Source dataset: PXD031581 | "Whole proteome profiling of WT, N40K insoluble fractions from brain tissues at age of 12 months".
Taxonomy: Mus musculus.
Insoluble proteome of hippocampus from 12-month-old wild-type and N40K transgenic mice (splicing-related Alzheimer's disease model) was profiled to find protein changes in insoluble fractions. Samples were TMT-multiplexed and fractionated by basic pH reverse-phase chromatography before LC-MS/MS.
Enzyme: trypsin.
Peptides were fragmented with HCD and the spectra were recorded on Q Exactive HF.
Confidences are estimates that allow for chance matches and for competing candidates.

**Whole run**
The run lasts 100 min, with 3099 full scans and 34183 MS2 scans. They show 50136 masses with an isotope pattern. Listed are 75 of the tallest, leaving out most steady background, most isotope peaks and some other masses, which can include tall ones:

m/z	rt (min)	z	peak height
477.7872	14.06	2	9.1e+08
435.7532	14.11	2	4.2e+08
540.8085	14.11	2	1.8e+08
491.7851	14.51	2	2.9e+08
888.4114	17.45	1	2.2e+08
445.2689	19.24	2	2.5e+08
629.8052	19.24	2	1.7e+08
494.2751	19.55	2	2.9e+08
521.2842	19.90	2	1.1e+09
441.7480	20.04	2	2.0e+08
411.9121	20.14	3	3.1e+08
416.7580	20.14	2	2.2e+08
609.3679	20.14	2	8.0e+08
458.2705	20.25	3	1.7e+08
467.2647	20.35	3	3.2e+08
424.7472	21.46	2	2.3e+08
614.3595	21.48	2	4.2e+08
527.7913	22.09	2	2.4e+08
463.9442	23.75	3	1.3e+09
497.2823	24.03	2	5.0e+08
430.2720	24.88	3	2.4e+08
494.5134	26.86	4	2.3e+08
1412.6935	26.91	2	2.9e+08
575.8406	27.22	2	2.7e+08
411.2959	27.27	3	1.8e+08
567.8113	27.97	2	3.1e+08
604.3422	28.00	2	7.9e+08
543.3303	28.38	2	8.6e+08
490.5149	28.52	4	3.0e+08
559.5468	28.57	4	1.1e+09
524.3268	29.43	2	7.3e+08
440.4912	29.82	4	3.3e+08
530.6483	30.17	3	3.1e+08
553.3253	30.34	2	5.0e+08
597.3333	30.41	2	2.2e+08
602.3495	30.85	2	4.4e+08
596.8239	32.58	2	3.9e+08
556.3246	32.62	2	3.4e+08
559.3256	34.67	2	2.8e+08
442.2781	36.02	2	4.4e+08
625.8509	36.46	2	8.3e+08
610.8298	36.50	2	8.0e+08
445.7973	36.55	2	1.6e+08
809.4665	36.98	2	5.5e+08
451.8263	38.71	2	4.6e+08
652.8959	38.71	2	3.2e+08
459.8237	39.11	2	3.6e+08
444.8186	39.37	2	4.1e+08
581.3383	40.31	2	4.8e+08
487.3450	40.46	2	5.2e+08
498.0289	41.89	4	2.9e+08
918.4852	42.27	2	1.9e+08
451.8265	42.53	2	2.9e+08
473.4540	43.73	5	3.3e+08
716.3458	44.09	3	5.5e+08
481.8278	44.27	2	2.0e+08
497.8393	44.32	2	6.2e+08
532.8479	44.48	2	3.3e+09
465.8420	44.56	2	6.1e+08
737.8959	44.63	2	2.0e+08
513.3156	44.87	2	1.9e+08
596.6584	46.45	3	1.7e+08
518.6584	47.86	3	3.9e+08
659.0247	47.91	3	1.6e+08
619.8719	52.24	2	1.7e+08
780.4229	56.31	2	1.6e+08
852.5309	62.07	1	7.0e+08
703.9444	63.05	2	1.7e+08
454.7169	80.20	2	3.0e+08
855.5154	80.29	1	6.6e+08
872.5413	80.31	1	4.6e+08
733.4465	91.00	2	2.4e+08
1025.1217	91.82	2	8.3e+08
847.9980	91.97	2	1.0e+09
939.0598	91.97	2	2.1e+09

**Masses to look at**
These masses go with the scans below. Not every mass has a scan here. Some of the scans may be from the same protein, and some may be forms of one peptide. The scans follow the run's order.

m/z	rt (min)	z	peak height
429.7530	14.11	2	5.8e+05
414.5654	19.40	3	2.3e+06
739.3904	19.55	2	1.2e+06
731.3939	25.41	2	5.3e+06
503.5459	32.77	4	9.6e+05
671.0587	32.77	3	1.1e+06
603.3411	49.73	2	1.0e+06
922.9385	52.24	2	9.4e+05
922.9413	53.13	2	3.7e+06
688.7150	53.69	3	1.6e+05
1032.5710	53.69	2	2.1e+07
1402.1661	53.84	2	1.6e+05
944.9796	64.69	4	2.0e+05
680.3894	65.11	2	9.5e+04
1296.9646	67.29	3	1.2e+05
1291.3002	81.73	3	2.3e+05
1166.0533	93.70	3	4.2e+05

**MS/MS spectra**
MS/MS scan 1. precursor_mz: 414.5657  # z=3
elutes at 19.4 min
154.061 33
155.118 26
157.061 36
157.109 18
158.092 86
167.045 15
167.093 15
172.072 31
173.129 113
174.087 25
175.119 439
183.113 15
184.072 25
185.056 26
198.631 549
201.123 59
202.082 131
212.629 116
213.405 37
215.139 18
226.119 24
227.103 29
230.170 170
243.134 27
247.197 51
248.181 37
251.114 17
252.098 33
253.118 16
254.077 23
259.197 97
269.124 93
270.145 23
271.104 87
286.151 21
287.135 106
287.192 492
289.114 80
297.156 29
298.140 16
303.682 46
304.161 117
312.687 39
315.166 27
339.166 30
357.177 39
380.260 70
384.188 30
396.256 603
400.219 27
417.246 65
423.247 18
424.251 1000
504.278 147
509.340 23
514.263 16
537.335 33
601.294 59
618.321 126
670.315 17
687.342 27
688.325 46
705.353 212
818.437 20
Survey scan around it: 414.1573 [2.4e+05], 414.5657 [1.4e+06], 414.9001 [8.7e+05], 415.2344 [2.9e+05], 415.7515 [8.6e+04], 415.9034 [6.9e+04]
Ion assignments:
| m/z | ion |
|---|---|
| 157.109 | y1-H2O |
| 158.092 | y1-NH3 |
| 173.129 | int LS-CO |
| 174.087 | int SN-CO |
| 175.119 | y1 |
| 183.113 | int LS-H2O |
| 184.072 | int SN-H2O |
| 201.123 | int LS |
| 202.082 | int SN |
| 212.629 | b2^2+ |
| 215.139 | int IE-CO |
| 230.170 | whole tag |
| 243.134 | int IE |
| 259.197 | a1 |
| 271.104 | int SNS-H2O |
| 286.151 | y2-H2O |
| 287.135 | y2-NH3 |
| 287.192 | b1 |
| 289.114 | int SNS |
| 297.156 | int LSN-H2O |
| 303.682 | b4-H2O^2+ |
| 304.161 | y2 |
| 312.687 | b4^2+ |
| 315.166 | int LSN |
| 396.256 | a2 |
| 400.219 | y3-NH3 |
| 417.246 | y3 |
| 424.251 | b2 |
| 504.278 | y4 |
| 509.340 | a3 |
| 537.335 | b3 |
| 601.294 | y5-NH3 |
| 618.321 | y5 |
| 687.342 | y6-H2O |
| 688.325 | y6-NH3 |
| 705.353 | y6 |
| 818.437 | y7 |
What it could be:
#1 (tmt)-GHLSNSIER, probability 0.99
From: Transmembrane protein 132B (Tmem132b, F7BAB2)

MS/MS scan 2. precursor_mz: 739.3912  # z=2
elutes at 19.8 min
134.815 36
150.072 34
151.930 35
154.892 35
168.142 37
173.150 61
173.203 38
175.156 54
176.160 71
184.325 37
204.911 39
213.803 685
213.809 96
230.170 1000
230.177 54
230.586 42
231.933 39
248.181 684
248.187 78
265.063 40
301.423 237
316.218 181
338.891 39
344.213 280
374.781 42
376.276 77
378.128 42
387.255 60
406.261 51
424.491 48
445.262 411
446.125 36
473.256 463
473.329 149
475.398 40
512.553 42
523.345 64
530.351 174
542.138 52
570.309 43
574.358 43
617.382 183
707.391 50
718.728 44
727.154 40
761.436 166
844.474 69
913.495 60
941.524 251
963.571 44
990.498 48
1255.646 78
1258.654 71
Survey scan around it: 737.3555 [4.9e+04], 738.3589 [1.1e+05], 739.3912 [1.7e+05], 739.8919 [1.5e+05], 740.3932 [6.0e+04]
Ion assignments:
| m/z | ion |
|---|---|
| 230.170 | whole tag |
| 316.218 | a1 |
| 344.213 | b1 |
| 376.276 | y1 |
| 445.262 | a2 |
| 473.256 | b2 |
| 473.329 | y2 |
| 530.351 | y3 |
| 570.309 | b3 |
| 617.382 | y4 |
| 707.391 | prec-CH4SO^2+ |
| 761.436 | y6 |
| 844.474 | y7-CH4SO |
| 941.524 | y8-CH4SO |
What it could be:
#1 (tmt)-NEPM(ox)GSSGPK(tmt), probability 0.99
From: Transmembrane protein 132B (Tmem132b, F7BAB2)

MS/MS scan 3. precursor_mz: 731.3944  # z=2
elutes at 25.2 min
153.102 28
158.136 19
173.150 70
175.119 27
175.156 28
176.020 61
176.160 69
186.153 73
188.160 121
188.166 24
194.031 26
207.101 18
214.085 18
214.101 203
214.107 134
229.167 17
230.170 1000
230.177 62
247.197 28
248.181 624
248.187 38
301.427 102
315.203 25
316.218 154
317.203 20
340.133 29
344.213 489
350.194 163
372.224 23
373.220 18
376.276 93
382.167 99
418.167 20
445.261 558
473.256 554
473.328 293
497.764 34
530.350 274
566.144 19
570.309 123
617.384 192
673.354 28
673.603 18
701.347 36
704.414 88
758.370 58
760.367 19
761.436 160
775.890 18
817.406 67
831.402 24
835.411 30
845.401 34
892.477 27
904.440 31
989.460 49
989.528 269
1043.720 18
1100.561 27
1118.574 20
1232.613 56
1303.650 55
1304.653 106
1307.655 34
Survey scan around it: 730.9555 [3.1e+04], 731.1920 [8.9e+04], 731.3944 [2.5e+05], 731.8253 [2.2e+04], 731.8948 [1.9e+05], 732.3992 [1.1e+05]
Relative to scan 2, the neutral mass is about 15.99 Da lighter. Recurring here: scan 2's b1, b2, b3, y1, y2, y3, y4 and y6.
Ion assignments:
| m/z | ion |
|---|---|
| 230.170 | whole tag |
| 316.218 | a1 |
| 344.213 | b1 |
| 376.276 | y1 |
| 445.261 | a2 |
| 473.256 | b2 |
| 473.328 | y2 |
| 530.350 | y3 |
| 570.309 | b3 |
| 617.384 | y4 |
| 673.354 | a4 |
| 701.347 | b4 |
| 704.414 | y5 |
| 758.370 | b5 |
| 761.436 | y6 |
| 817.406 | a6 |
| 845.401 | b6 |
| 892.477 | y7 |
| 989.460 | b8 |
| 989.528 | y8 |
| 1100.561 | y9-H2O |
| 1118.574 | y9 |
What it could be:
#1 (tmt)-NEPMGSSGPK(tmt), probability 0.99
From: Transmembrane protein 132B (Tmem132b, F7BAB2)

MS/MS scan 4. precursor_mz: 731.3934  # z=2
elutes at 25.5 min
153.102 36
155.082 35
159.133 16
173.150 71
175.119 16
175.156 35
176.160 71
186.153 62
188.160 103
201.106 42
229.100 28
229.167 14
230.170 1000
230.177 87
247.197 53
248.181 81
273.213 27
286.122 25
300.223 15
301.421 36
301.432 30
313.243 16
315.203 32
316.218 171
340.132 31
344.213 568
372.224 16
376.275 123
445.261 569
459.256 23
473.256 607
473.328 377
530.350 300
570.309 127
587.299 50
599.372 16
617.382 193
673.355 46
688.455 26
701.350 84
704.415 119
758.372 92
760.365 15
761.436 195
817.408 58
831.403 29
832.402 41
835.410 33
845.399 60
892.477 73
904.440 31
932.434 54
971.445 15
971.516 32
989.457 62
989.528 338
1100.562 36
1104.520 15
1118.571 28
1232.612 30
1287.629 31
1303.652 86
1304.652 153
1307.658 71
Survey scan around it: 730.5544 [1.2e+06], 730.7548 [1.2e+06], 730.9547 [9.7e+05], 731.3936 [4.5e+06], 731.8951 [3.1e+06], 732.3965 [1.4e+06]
The same precursor as scan 3 and at about the same time. The peaks in common include that scan's y2, y3, y4, y5, y6, y7, y8 and y9.
Ion assignments:
| m/z | ion |
|---|---|
| 155.082 | int GP |
| 201.106 | int PM-CO |
| 229.100 | int PM |
| 230.170 | whole tag |
| 286.122 | int PMG |
| 316.218 | a1 |
| 344.213 | b1 |
| 376.275 | y1 |
| 445.261 | a2 |
| 473.256 | b2 |
| 473.328 | y2 |
| 530.350 | y3 |
| 570.309 | b3 |
| 599.372 | y4-H2O |
| 617.382 | y4 |
| 673.355 | a4 |
| 701.350 | b4 |
| 704.415 | y5 |
| 758.372 | b5 |
| 761.436 | y6 |
| 817.408 | a6 |
| 845.399 | b6 |
| 892.477 | y7 |
| 904.440 | a7 |
| 932.434 | b7 |
| 971.445 | b8-H2O |
| 971.516 | y8-H2O |
| 989.457 | b8 |
| 989.528 | y8 |
| 1100.562 | y9-H2O |
| 1118.571 | y9 |
What it could be:
#1 (tmt)-NEPMGSSGPK(tmt), probability 0.99
From: Transmembrane protein 132B (Tmem132b, F7BAB2)

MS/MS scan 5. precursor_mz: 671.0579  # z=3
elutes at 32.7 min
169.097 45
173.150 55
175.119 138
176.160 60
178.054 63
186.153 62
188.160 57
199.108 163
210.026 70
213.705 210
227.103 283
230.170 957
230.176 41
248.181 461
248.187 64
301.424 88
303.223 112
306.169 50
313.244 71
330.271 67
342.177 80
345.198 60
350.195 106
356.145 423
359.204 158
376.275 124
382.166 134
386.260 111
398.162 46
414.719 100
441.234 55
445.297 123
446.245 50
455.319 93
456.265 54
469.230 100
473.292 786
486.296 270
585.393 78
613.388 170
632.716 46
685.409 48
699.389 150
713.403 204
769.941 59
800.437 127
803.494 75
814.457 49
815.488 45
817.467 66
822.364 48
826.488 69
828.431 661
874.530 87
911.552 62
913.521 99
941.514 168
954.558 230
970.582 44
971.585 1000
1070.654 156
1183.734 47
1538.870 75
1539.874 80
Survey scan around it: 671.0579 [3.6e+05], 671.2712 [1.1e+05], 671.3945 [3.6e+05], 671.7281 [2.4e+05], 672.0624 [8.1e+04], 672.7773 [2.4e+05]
Ion assignments:
| m/z | ion |
|---|---|
| 169.097 | int PA |
| 175.119 | y1 |
| 199.108 | int PE-CO |
| 227.103 | int PE |
| 230.170 | whole tag |
| 342.177 | y3-NH3 |
| 350.195 | b4^2+ |
| 356.145 | int PEE |
| 359.204 | y3 |
| 414.719 | b5^2+ |
| 445.297 | a2 |
| 455.319 | int K(tmt)P |
| 456.265 | b2-NH3 |
| 469.230 | int PEEI |
| 473.292 | b2 |
| 486.296 | y7^2+ |
| 613.388 | int PASK(tmt) |
| 632.716 | y13^3+ |
| 699.389 | b4 |
| 713.403 | int K(tmt)PEE |
| 769.941 | y12^2+ |
| 800.437 | a5 |
| 803.494 | y5 |
| 828.431 | b5 |
| 874.530 | y6 |
| 913.521 | a6 |
| 941.514 | b6 |
| 954.558 | y7-NH3 |
| 971.585 | y7 |
| 1070.654 | y8 |
| 1183.734 | y9 |
| 1538.870 | y12 |
| 1539.874 | y12 iso1 |
What it could be:
#1 DK(tmt)PEEIVPASK(tmt)PSR, probability 0.98
From: SH3 and multiple ankyrin repeat domains protein 2 (Shank2, Q80Z38)

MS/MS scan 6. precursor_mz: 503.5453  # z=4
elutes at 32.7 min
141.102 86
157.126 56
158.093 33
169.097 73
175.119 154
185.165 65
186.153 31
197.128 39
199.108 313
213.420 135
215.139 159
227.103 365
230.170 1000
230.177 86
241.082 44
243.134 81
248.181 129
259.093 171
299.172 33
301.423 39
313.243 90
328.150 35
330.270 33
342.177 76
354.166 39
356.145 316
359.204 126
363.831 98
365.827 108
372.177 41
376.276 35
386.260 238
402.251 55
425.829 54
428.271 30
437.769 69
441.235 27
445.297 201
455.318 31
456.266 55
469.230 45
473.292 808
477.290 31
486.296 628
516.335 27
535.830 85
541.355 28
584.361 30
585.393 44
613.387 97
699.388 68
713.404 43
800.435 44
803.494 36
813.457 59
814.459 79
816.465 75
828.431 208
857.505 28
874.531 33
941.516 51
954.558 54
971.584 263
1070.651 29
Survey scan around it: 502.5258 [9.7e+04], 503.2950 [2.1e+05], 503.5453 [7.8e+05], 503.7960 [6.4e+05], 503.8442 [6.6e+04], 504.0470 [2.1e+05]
Same neutral mass as scan 5, in a different charge state and at about the same time. The peaks in common include that scan's b6, y1, y3, y5, y6, y7, y7^2+ and y8.
Ion assignments:
| m/z | ion |
|---|---|
| 158.093 | y1-NH3 |
| 175.119 | y1 |
| 230.170 | whole tag |
| 342.177 | y3-NH3 |
| 354.166 | int EEI-H2O |
| 356.145 | int PEE |
| 359.204 | y3 |
| 372.177 | int EEI |
| 402.251 | y5^2+ |
| 437.769 | y6^2+ |
| 445.297 | a2 |
| 456.266 | b2-NH3 |
| 469.230 | int PEEI |
| 473.292 | b2 |
| 477.290 | y7-H2O^2+ |
| 486.296 | y7^2+ |
| 516.335 | int ASK(tmt) |
| 535.830 | y8^2+ |
| 584.361 | int K(tmt)PE |
| 613.387 | int PASK(tmt) |
| 699.388 | b4 |
| 713.404 | int K(tmt)PEE |
| 800.435 | a5 |
| 803.494 | y5 |
| 828.431 | b5 |
| 857.505 | y6-NH3 |
| 874.531 | y6 |
| 941.516 | b6 |
| 954.558 | y7-NH3 |
| 971.584 | y7 |
| 1070.651 | y8 |
What it could be:
#1 DK(tmt)PEEIVPASK(tmt)PSR, probability 0.99
From: SH3 and multiple ankyrin repeat domains protein 2 (Shank2, Q80Z38)

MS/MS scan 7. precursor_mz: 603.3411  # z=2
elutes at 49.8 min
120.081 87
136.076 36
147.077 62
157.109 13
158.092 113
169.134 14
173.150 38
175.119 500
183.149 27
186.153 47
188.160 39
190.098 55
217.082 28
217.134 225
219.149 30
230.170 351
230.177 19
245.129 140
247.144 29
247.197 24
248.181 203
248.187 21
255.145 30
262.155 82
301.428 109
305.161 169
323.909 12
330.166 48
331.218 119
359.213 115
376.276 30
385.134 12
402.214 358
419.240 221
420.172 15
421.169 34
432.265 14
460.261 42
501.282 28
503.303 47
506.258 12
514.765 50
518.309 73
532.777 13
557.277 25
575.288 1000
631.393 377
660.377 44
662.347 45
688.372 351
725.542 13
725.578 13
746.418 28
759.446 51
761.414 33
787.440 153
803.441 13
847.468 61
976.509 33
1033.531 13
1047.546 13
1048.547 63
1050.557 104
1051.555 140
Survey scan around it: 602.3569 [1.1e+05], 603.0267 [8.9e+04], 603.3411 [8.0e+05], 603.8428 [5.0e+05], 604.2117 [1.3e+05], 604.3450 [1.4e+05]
Ion assignments:
| m/z | ion |
|---|---|
| 120.081 | Imm-F |
| 157.109 | y1-H2O |
| 158.092 | y1-NH3 |
| 175.119 | y1 |
| 217.082 | int TD |
| 217.134 | int PF-CO |
| 230.170 | whole tag |
| 245.129 | int PF |
| 305.161 | y2-NH3 |
| 330.166 | int TDI |
| 331.218 | a1 |
| 359.213 | b1 |
| 402.214 | y3-NH3 |
| 419.240 | y3 |
| 432.265 | a2 |
| 460.261 | b2 |
| 501.282 | y4-NH3 |
| 518.309 | y4 |
| 557.277 | b3-H2O |
| 575.288 | b3 |
| 631.393 | y5 |
| 660.377 | a4 |
| 688.372 | b4 |
| 746.418 | y6 |
| 759.446 | a5 |
| 787.440 | b5 |
| 847.468 | y7 |
What it could be:
#1 (tmt)-ETDIVPFR, probability 0.99
From: a variant or close relative of SH3 and multiple ankyrin repeat domains protein 2 (Shank2, Q80Z38)

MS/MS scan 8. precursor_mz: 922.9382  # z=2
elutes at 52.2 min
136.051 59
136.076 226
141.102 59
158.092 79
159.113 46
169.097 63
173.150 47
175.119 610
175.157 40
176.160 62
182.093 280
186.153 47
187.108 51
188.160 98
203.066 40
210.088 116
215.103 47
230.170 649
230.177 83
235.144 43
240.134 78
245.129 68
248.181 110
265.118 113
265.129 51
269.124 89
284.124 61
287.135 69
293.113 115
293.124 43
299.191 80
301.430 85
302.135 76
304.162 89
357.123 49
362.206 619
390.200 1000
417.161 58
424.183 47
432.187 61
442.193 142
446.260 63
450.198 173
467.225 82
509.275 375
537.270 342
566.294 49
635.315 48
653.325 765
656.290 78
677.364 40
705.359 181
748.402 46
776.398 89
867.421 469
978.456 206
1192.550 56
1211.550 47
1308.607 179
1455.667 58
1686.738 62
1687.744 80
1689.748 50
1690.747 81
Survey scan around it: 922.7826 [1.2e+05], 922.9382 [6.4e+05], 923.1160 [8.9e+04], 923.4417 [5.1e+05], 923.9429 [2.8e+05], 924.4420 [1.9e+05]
Ion assignments:
| m/z | ion |
|---|---|
| 136.076 | Imm-Y |
| 141.102 | int PA-CO |
| 158.092 | y1-NH3 |
| 159.113 | int SV-CO |
| 169.097 | int PA |
| 175.119 | y1 |
| 187.108 | int SV |
| 203.066 | int SD |
| 215.103 | int DV |
| 230.170 | whole tag |
| 240.134 | int PAA |
| 245.129 | int FP |
| 265.118 | int YE-CO |
| 284.124 | int SDV-H2O |
| 287.135 | y2-NH3 |
| 293.113 | int YE |
| 302.135 | int SDV |
| 304.162 | y2 |
| 362.206 | a1 |
| 390.200 | b1 |
| 417.161 | int SDVN(deam) |
| 442.193 | int PAASD |
| 450.198 | y3-NH3 |
| 467.225 | y3 |
| 509.275 | a2 |
| 537.270 | b2 |
| 566.294 | y4 |
| 635.315 | y5-H2O |
| 653.325 | y5 |
| 677.364 | a4 |
| 705.359 | b4 |
| 748.402 | a5 |
| 776.398 | b5 |
| 867.421 | y7 |
| 978.456 | b7 |
| 1192.550 | b9 |
| 1211.550 | y11 |
| 1308.607 | y12 |
| 1455.667 | y13 |
What it could be:
#1 (tmt)-C(cam)FPAASDVN(deam)SVYER, probability 0.99
From: SH3 and multiple ankyrin repeat domains protein 2 (Shank2, Q80Z38)

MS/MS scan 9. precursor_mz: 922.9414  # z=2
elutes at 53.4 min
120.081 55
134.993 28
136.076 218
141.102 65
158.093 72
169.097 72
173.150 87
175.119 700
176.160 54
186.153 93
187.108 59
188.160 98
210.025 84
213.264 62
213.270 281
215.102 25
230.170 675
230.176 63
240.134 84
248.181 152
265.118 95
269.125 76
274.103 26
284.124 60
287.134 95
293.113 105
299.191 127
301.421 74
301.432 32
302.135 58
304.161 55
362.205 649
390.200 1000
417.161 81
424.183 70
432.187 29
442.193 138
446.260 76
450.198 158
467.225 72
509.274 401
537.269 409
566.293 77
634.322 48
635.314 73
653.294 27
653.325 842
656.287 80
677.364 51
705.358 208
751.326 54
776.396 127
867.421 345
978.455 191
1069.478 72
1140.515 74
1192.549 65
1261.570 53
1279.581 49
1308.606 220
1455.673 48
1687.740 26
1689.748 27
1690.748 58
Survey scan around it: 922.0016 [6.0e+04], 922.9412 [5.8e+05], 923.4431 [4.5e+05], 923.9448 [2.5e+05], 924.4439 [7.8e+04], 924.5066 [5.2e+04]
Same precursor as scan 8. Shared peaks include scan 8's y1, y2, y3, y4, y5, y7, y12 and y13.
Ion assignments:
| m/z | ion |
|---|---|
| 120.081 | Imm-F |
| 136.076 | Imm-Y |
| 141.102 | int PA-CO |
| 158.093 | y1-NH3 |
| 169.097 | int PA |
| 175.119 | y1 |
| 187.108 | int SV |
| 215.102 | int DV |
| 230.170 | whole tag |
| 240.134 | int PAA |
| 265.118 | int YE-CO |
| 274.103 | int ASD |
| 284.124 | int SDV-H2O |
| 287.134 | y2-NH3 |
| 293.113 | int YE |
| 302.135 | int SDV |
| 304.161 | y2 |
| 362.205 | a1 |
| 390.200 | b1 |
| 417.161 | int SDVN(deam) |
| 442.193 | int PAASD |
| 450.198 | y3-NH3 |
| 467.225 | y3 |
| 509.274 | a2 |
| 537.269 | b2 |
| 566.293 | y4 |
| 634.322 | b3 |
| 635.314 | y5-H2O |
| 653.325 | y5 |
| 677.364 | a4 |
| 705.358 | b4 |
| 751.326 | y6-NH3 |
| 776.396 | b5 |
| 867.421 | y7 |
| 978.455 | b7 |
| 1069.478 | y9 |
| 1140.515 | y10 |
| 1192.549 | b9 |
| 1261.570 | b10-H2O |
| 1279.581 | b10 |
| 1308.606 | y12 |
| 1455.673 | y13 |
What it could be:
#1 (tmt)-C(cam)FPAASDVN(deam)SVYER, probability 0.99
From: SH3 and multiple ankyrin repeat domains protein 2 (Shank2, Q80Z38)

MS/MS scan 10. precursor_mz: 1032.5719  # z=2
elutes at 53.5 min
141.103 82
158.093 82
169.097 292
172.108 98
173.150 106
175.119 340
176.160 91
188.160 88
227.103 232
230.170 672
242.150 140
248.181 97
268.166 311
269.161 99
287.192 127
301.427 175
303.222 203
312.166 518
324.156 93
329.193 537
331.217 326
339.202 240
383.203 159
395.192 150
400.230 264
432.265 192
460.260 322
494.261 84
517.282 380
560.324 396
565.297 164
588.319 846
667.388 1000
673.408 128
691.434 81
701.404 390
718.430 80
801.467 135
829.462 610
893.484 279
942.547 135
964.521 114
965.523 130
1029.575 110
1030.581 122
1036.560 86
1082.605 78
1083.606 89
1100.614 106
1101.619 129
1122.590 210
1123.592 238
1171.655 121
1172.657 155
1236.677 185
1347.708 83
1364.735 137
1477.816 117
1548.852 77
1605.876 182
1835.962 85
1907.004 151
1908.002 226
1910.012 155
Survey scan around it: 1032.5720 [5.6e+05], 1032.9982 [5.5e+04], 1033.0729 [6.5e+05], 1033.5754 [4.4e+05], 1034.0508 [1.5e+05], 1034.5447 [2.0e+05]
Ion assignments:
| m/z | ion |
|---|---|
| 141.103 | int AP-CO |
| 158.093 | y1-NH3 |
| 169.097 | int AP |
| 175.119 | y1 |
| 227.103 | int PE |
| 230.170 | whole tag |
| 242.150 | int LQ |
| 268.166 | int PAV |
| 303.222 | a1 |
| 312.166 | y3-NH3 |
| 324.156 | int PEP |
| 329.193 | y3 |
| 331.217 | b1 |
| 339.202 | int PAVA |
| 383.203 | y4-NH3 |
| 395.192 | int APEP |
| 400.230 | y4 |
| 432.265 | a2 |
| 460.260 | b2 |
| 494.261 | int PEPAV |
| 517.282 | b3 |
| 560.324 | a4 |
| 565.297 | int PEPAVA |
| 588.319 | b4 |
| 667.388 | y7 |
| 673.408 | a5 |
| 701.404 | b5 |
| 801.467 | a6 |
| 829.462 | b6 |
| 893.484 | y9 |
| 942.547 | b7 |
| 964.521 | y10 |
| 965.523 | y10 iso1 |
| 1029.575 | b8 |
| 1030.581 | b8 iso1 |
| 1082.605 | b9-H2O |
| 1083.606 | b9-H2O iso1 |
| 1100.614 | b9 |
| 1101.619 | b9 iso1 |
| 1122.590 | y12 |
| 1123.592 | y12 iso1 |
| 1171.655 | b10 |
| 1172.657 | b10 iso1 |
What it could be:
#1 (tmt)-TEGALQISAAPEPAVAPGR, probability 0.99
From: SH3 and multiple ankyrin repeat domains protein 2 (Shank2, Q80Z38)

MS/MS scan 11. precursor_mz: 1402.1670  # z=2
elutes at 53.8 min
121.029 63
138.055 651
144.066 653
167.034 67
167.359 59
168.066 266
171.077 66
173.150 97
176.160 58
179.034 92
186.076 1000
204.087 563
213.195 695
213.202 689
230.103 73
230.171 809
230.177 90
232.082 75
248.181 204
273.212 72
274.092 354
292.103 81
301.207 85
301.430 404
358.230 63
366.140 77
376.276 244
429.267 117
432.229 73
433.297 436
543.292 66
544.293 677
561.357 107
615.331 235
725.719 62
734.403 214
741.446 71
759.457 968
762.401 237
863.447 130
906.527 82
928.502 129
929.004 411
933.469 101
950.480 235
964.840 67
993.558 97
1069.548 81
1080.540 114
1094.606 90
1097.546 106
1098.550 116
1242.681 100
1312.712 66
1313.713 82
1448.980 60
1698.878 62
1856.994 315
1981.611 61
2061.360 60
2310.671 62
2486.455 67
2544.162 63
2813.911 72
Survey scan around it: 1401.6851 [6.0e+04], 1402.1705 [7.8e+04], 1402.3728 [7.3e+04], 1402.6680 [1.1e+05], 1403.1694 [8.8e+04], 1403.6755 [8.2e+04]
Ion assignments:
| m/z | ion |
|---|---|
| 138.055 | HexNAc fragment oxonium |
| 144.066 | HexNAc fragment oxonium |
| 168.066 | HexNAc-2H2O oxonium |
| 186.076 | HexNAc-H2O oxonium |
| 204.087 | HexNAc oxonium |
| 230.171 | whole tag |
| 273.212 | a1 |
| 274.092 | NeuAc-H2O oxonium |
| 292.103 | NeuAc oxonium |
| 301.207 | b1 |
| 358.230 | b2 |
| 366.140 | HexHexNAc oxonium |
| 376.276 | y1 |
| 429.267 | b3 |
| 433.297 | y2 |
| 544.293 | b4 |
| 561.357 | y3 |
| 615.331 | b5 |
| 734.403 | a6 |
| 741.446 | y5-H2O |
| 759.457 | y5 |
| 762.401 | b6 |
| 863.447 | b7 |
| 906.527 | y6 |
| 928.502 | Y0^2+ |
| 950.480 | b8 |
| 993.558 | y7 |
| 1069.548 | a9 |
| 1094.606 | y8 |
| 1097.546 | b9 |
| 1098.550 | b9 iso1 |
| 1312.712 | y10 |
| 1313.713 | y10 iso1 |
What it could be:
#1 (tmt)-AGADAFTSFPTQGK(tmt) with O-linked sugar of composition HexNAc1Hex1NeuAc2 (+947.323 Da); the site is not settled, probability 0.90
From: Transmembrane protein 132B (Tmem132b, F7BAB2)

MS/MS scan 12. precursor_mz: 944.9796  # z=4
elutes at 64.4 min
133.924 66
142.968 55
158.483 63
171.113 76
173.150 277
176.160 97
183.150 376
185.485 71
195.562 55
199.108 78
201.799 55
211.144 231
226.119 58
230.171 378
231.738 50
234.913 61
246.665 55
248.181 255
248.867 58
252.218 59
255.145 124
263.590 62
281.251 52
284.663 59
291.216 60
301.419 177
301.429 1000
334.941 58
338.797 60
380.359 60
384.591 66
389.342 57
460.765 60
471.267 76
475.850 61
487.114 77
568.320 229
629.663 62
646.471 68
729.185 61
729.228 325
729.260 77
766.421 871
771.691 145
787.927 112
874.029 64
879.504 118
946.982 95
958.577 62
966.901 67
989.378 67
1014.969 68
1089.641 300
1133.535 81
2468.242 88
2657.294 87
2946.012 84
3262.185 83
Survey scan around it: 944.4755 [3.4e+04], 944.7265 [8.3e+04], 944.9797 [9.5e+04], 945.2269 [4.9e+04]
Ion assignments:
| m/z | ion |
|---|---|
| 226.119 | int PGA |
| 230.171 | whole tag |
| 255.145 | y2-NH3 |
| 284.663 | y6^2+ |
| 471.267 | y5 |
| 568.320 | y6 |
| 766.421 | y8 |
| 879.504 | y9 |
| 1089.641 | y11 |
What it could be:
#1 (tmt)-M(ox)QASK(tmt)FPEEGGFGDEDETEQPLLPTPGAAPR picked at isotope +1, probability 0.50
#2 (tmt)-MQASK(tmt)FP(ox)EEGGFGDEDETEQPLLPTPGAAPR picked at isotope +1, probability 0.05
#3 other, probability 0.45
From: SH3 and multiple ankyrin repeat domains protein 2 (Shank2, Q80Z38), if the peptide is right

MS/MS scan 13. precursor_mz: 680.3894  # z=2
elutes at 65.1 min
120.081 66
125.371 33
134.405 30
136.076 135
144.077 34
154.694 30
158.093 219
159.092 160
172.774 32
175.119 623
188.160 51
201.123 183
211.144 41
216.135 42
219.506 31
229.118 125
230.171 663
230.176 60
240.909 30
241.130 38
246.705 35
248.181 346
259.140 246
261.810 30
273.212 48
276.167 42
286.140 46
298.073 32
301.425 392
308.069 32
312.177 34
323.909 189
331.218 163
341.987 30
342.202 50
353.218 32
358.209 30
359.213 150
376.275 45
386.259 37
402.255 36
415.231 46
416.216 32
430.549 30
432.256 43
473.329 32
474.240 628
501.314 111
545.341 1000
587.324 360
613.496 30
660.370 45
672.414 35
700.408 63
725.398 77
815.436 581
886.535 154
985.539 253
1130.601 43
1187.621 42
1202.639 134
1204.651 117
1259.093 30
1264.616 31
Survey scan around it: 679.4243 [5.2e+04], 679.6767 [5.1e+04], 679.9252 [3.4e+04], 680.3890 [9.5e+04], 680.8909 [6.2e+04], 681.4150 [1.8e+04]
Ion assignments:
| m/z | ion |
|---|---|
| 158.093 | y1-NH3 |
| 175.119 | y1 |
| 201.123 | int VT |
| 229.118 | int DL |
| 230.171 | whole tag |
| 259.140 | y2-NH3 |
| 276.167 | y2 |
| 286.140 | int DLG |
| 331.218 | a1 |
| 342.202 | int DLI |
| 358.209 | y3-NH3 |
| 359.213 | b1 |
| 415.231 | y4-NH3 |
| 432.256 | y4 |
| 474.240 | b2 |
| 545.341 | y5 |
| 587.324 | b3 |
| 660.370 | y6 |
| 672.414 | a4 |
| 700.408 | b4 |
| 815.436 | b5 |
| 886.535 | y8 |
| 985.539 | b7 |
What it could be:
#1 (tmt)-EDLIDLGVTR, probability 0.99
From: SH3 and multiple ankyrin repeat domains protein 2 (Shank2, Q80Z38)

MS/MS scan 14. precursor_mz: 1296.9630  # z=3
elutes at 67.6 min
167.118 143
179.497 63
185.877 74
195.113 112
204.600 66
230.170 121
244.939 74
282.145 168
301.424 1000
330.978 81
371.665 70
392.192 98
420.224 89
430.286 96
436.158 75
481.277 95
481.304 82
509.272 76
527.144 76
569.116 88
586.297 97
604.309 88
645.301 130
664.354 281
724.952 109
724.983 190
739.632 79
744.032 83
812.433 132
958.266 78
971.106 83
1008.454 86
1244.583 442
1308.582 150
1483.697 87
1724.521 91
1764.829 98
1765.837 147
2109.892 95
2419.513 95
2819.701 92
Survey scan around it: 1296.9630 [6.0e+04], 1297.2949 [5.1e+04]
Ion assignments:
| m/z | ion |
|---|---|
| 230.170 | whole tag |
| 430.286 | b2 |
| 645.301 | y11^2+ |
| 664.354 | b4 |
| 812.433 | b6-CH4SO |
| 1008.454 | y8 |
| 1244.583 | b10-CH4SO |
| 1308.582 | b10 |
| 1483.697 | y13 |
| 1764.829 | y16 |
| 1765.837 | y16 iso1 |
What it could be:
#1 (tmt)-SLSM(ox)PDTSEDIPPPPQSVPPSPPPPSPTTYNC(cam)PR picked at isotope +1, probability 0.60
#2 other, probability 0.40
From: SH3 and multiple ankyrin repeat domains protein 2 (Shank2, Q80Z38), if the peptide is right

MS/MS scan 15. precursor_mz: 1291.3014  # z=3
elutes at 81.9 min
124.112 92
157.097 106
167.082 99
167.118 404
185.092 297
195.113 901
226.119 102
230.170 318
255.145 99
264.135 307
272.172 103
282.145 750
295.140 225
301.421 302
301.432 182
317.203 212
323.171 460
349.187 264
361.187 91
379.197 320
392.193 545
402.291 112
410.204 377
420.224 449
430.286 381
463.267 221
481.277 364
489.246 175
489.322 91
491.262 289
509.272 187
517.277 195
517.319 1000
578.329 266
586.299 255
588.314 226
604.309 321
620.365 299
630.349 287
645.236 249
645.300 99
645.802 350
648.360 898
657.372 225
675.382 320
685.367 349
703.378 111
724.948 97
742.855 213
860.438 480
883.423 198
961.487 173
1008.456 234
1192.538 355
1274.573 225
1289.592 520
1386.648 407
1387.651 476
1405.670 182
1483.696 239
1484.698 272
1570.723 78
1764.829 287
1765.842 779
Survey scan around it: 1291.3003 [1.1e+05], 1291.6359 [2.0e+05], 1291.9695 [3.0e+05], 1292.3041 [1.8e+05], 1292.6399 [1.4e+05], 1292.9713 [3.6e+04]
Ion assignments:
| m/z | ion |
|---|---|
| 230.170 | whole tag |
| 255.145 | y2-NH3 |
| 264.135 | int PPS-H2O |
| 272.172 | y2 |
| 282.145 | int PPS |
| 317.203 | b1 |
| 323.171 | int PPQ |
| 379.197 | int PPSP |
| 402.291 | a2 |
| 410.204 | int PPQS |
| 420.224 | int PPPQ |
| 430.286 | b2 |
| 489.322 | a3 |
| 509.272 | int PPQSV |
| 517.277 | int PPPPQ |
| 517.319 | b3 |
| 604.309 | int PPPPQS |
| 620.365 | a4 |
| 630.349 | b4-H2O |
| 645.236 | int PDTSED |
| 645.300 | y11^2+ |
| 648.360 | b4 |
| 860.438 | b6 |
| 961.487 | b7 |
| 1008.456 | y8 |
| 1192.538 | y10 |
| 1274.573 | b10-H2O |
| 1289.592 | y11 |
| 1386.648 | y12 |
| 1387.651 | b11-H2O |
| 1405.670 | b11 |
| 1483.696 | y13 |
| 1484.698 | y13 iso1 |
| 1570.723 | y14 |
| 1764.829 | y16 |
What it could be:
#1 (tmt)-SLSMPDTSEDIPPPPQSVPPSPPPPSPTTYNC(cam)PR, probability 0.90
From: SH3 and multiple ankyrin repeat domains protein 2 (Shank2, Q80Z38)

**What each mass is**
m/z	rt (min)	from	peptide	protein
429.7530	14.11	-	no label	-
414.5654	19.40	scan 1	(tmt)-GHLSNSIER	Tmem132b
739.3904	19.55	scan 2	(tmt)-NEPM(ox)GSSGPK(tmt)	Tmem132b
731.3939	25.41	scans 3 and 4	(tmt)-NEPMGSSGPK(tmt)	Tmem132b
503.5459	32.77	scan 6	DK(tmt)PEEIVPASK(tmt)PSR	Shank2
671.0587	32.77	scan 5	DK(tmt)PEEIVPASK(tmt)PSR	Shank2
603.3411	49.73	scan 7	(tmt)-ETDIVPFR	a variant or close relative of Shank2
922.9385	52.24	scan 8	(tmt)-C(cam)FPAASDVN(deam)SVYER	Shank2
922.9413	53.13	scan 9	(tmt)-C(cam)FPAASDVN(deam)SVYER	Shank2
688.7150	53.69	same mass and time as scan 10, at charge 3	(tmt)-TEGALQISAAPEPAVAPGR	Shank2
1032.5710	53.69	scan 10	(tmt)-TEGALQISAAPEPAVAPGR	Shank2
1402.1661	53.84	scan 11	(tmt)-AGADAFTSFPTQGK(tmt) and O-linked sugar of composition HexNAc1Hex1NeuAc2 (+947.323 Da), position not fixed by the fragments	Tmem132b
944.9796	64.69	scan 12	(tmt)-M(ox)QASK(tmt)FPEEGGFGDEDETEQPLLPTPGAAPR picked at isotope +1 (uncertain)	Shank2, if the peptide is right
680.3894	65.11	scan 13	(tmt)-EDLIDLGVTR	Shank2
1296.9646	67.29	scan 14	(tmt)-SLSM(ox)PDTSEDIPPPPQSVPPSPPPPSPTTYNC(cam)PR picked at isotope +1 (uncertain)	Shank2, if the peptide is right
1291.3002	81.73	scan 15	(tmt)-SLSMPDTSEDIPPPPQSVPPSPPPPSPTTYNC(cam)PR	Shank2
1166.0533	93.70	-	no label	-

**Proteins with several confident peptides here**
- Scans 1, 2, 3, 4 and 11: 3 peptides of Transmembrane protein 132B (Tmem132b, F7BAB2). These scans cover residues 815-823, 864-877 and 1011-1020 of its 1078 residues.
- Scans 5, 6, 7, 8, 9, 10, 13 and 15: 6 peptides of SH3 and multiple ankyrin repeat domains protein 2 (Shank2, Q80Z38) or of its close relatives. Scans 12 and 14 may belong here too.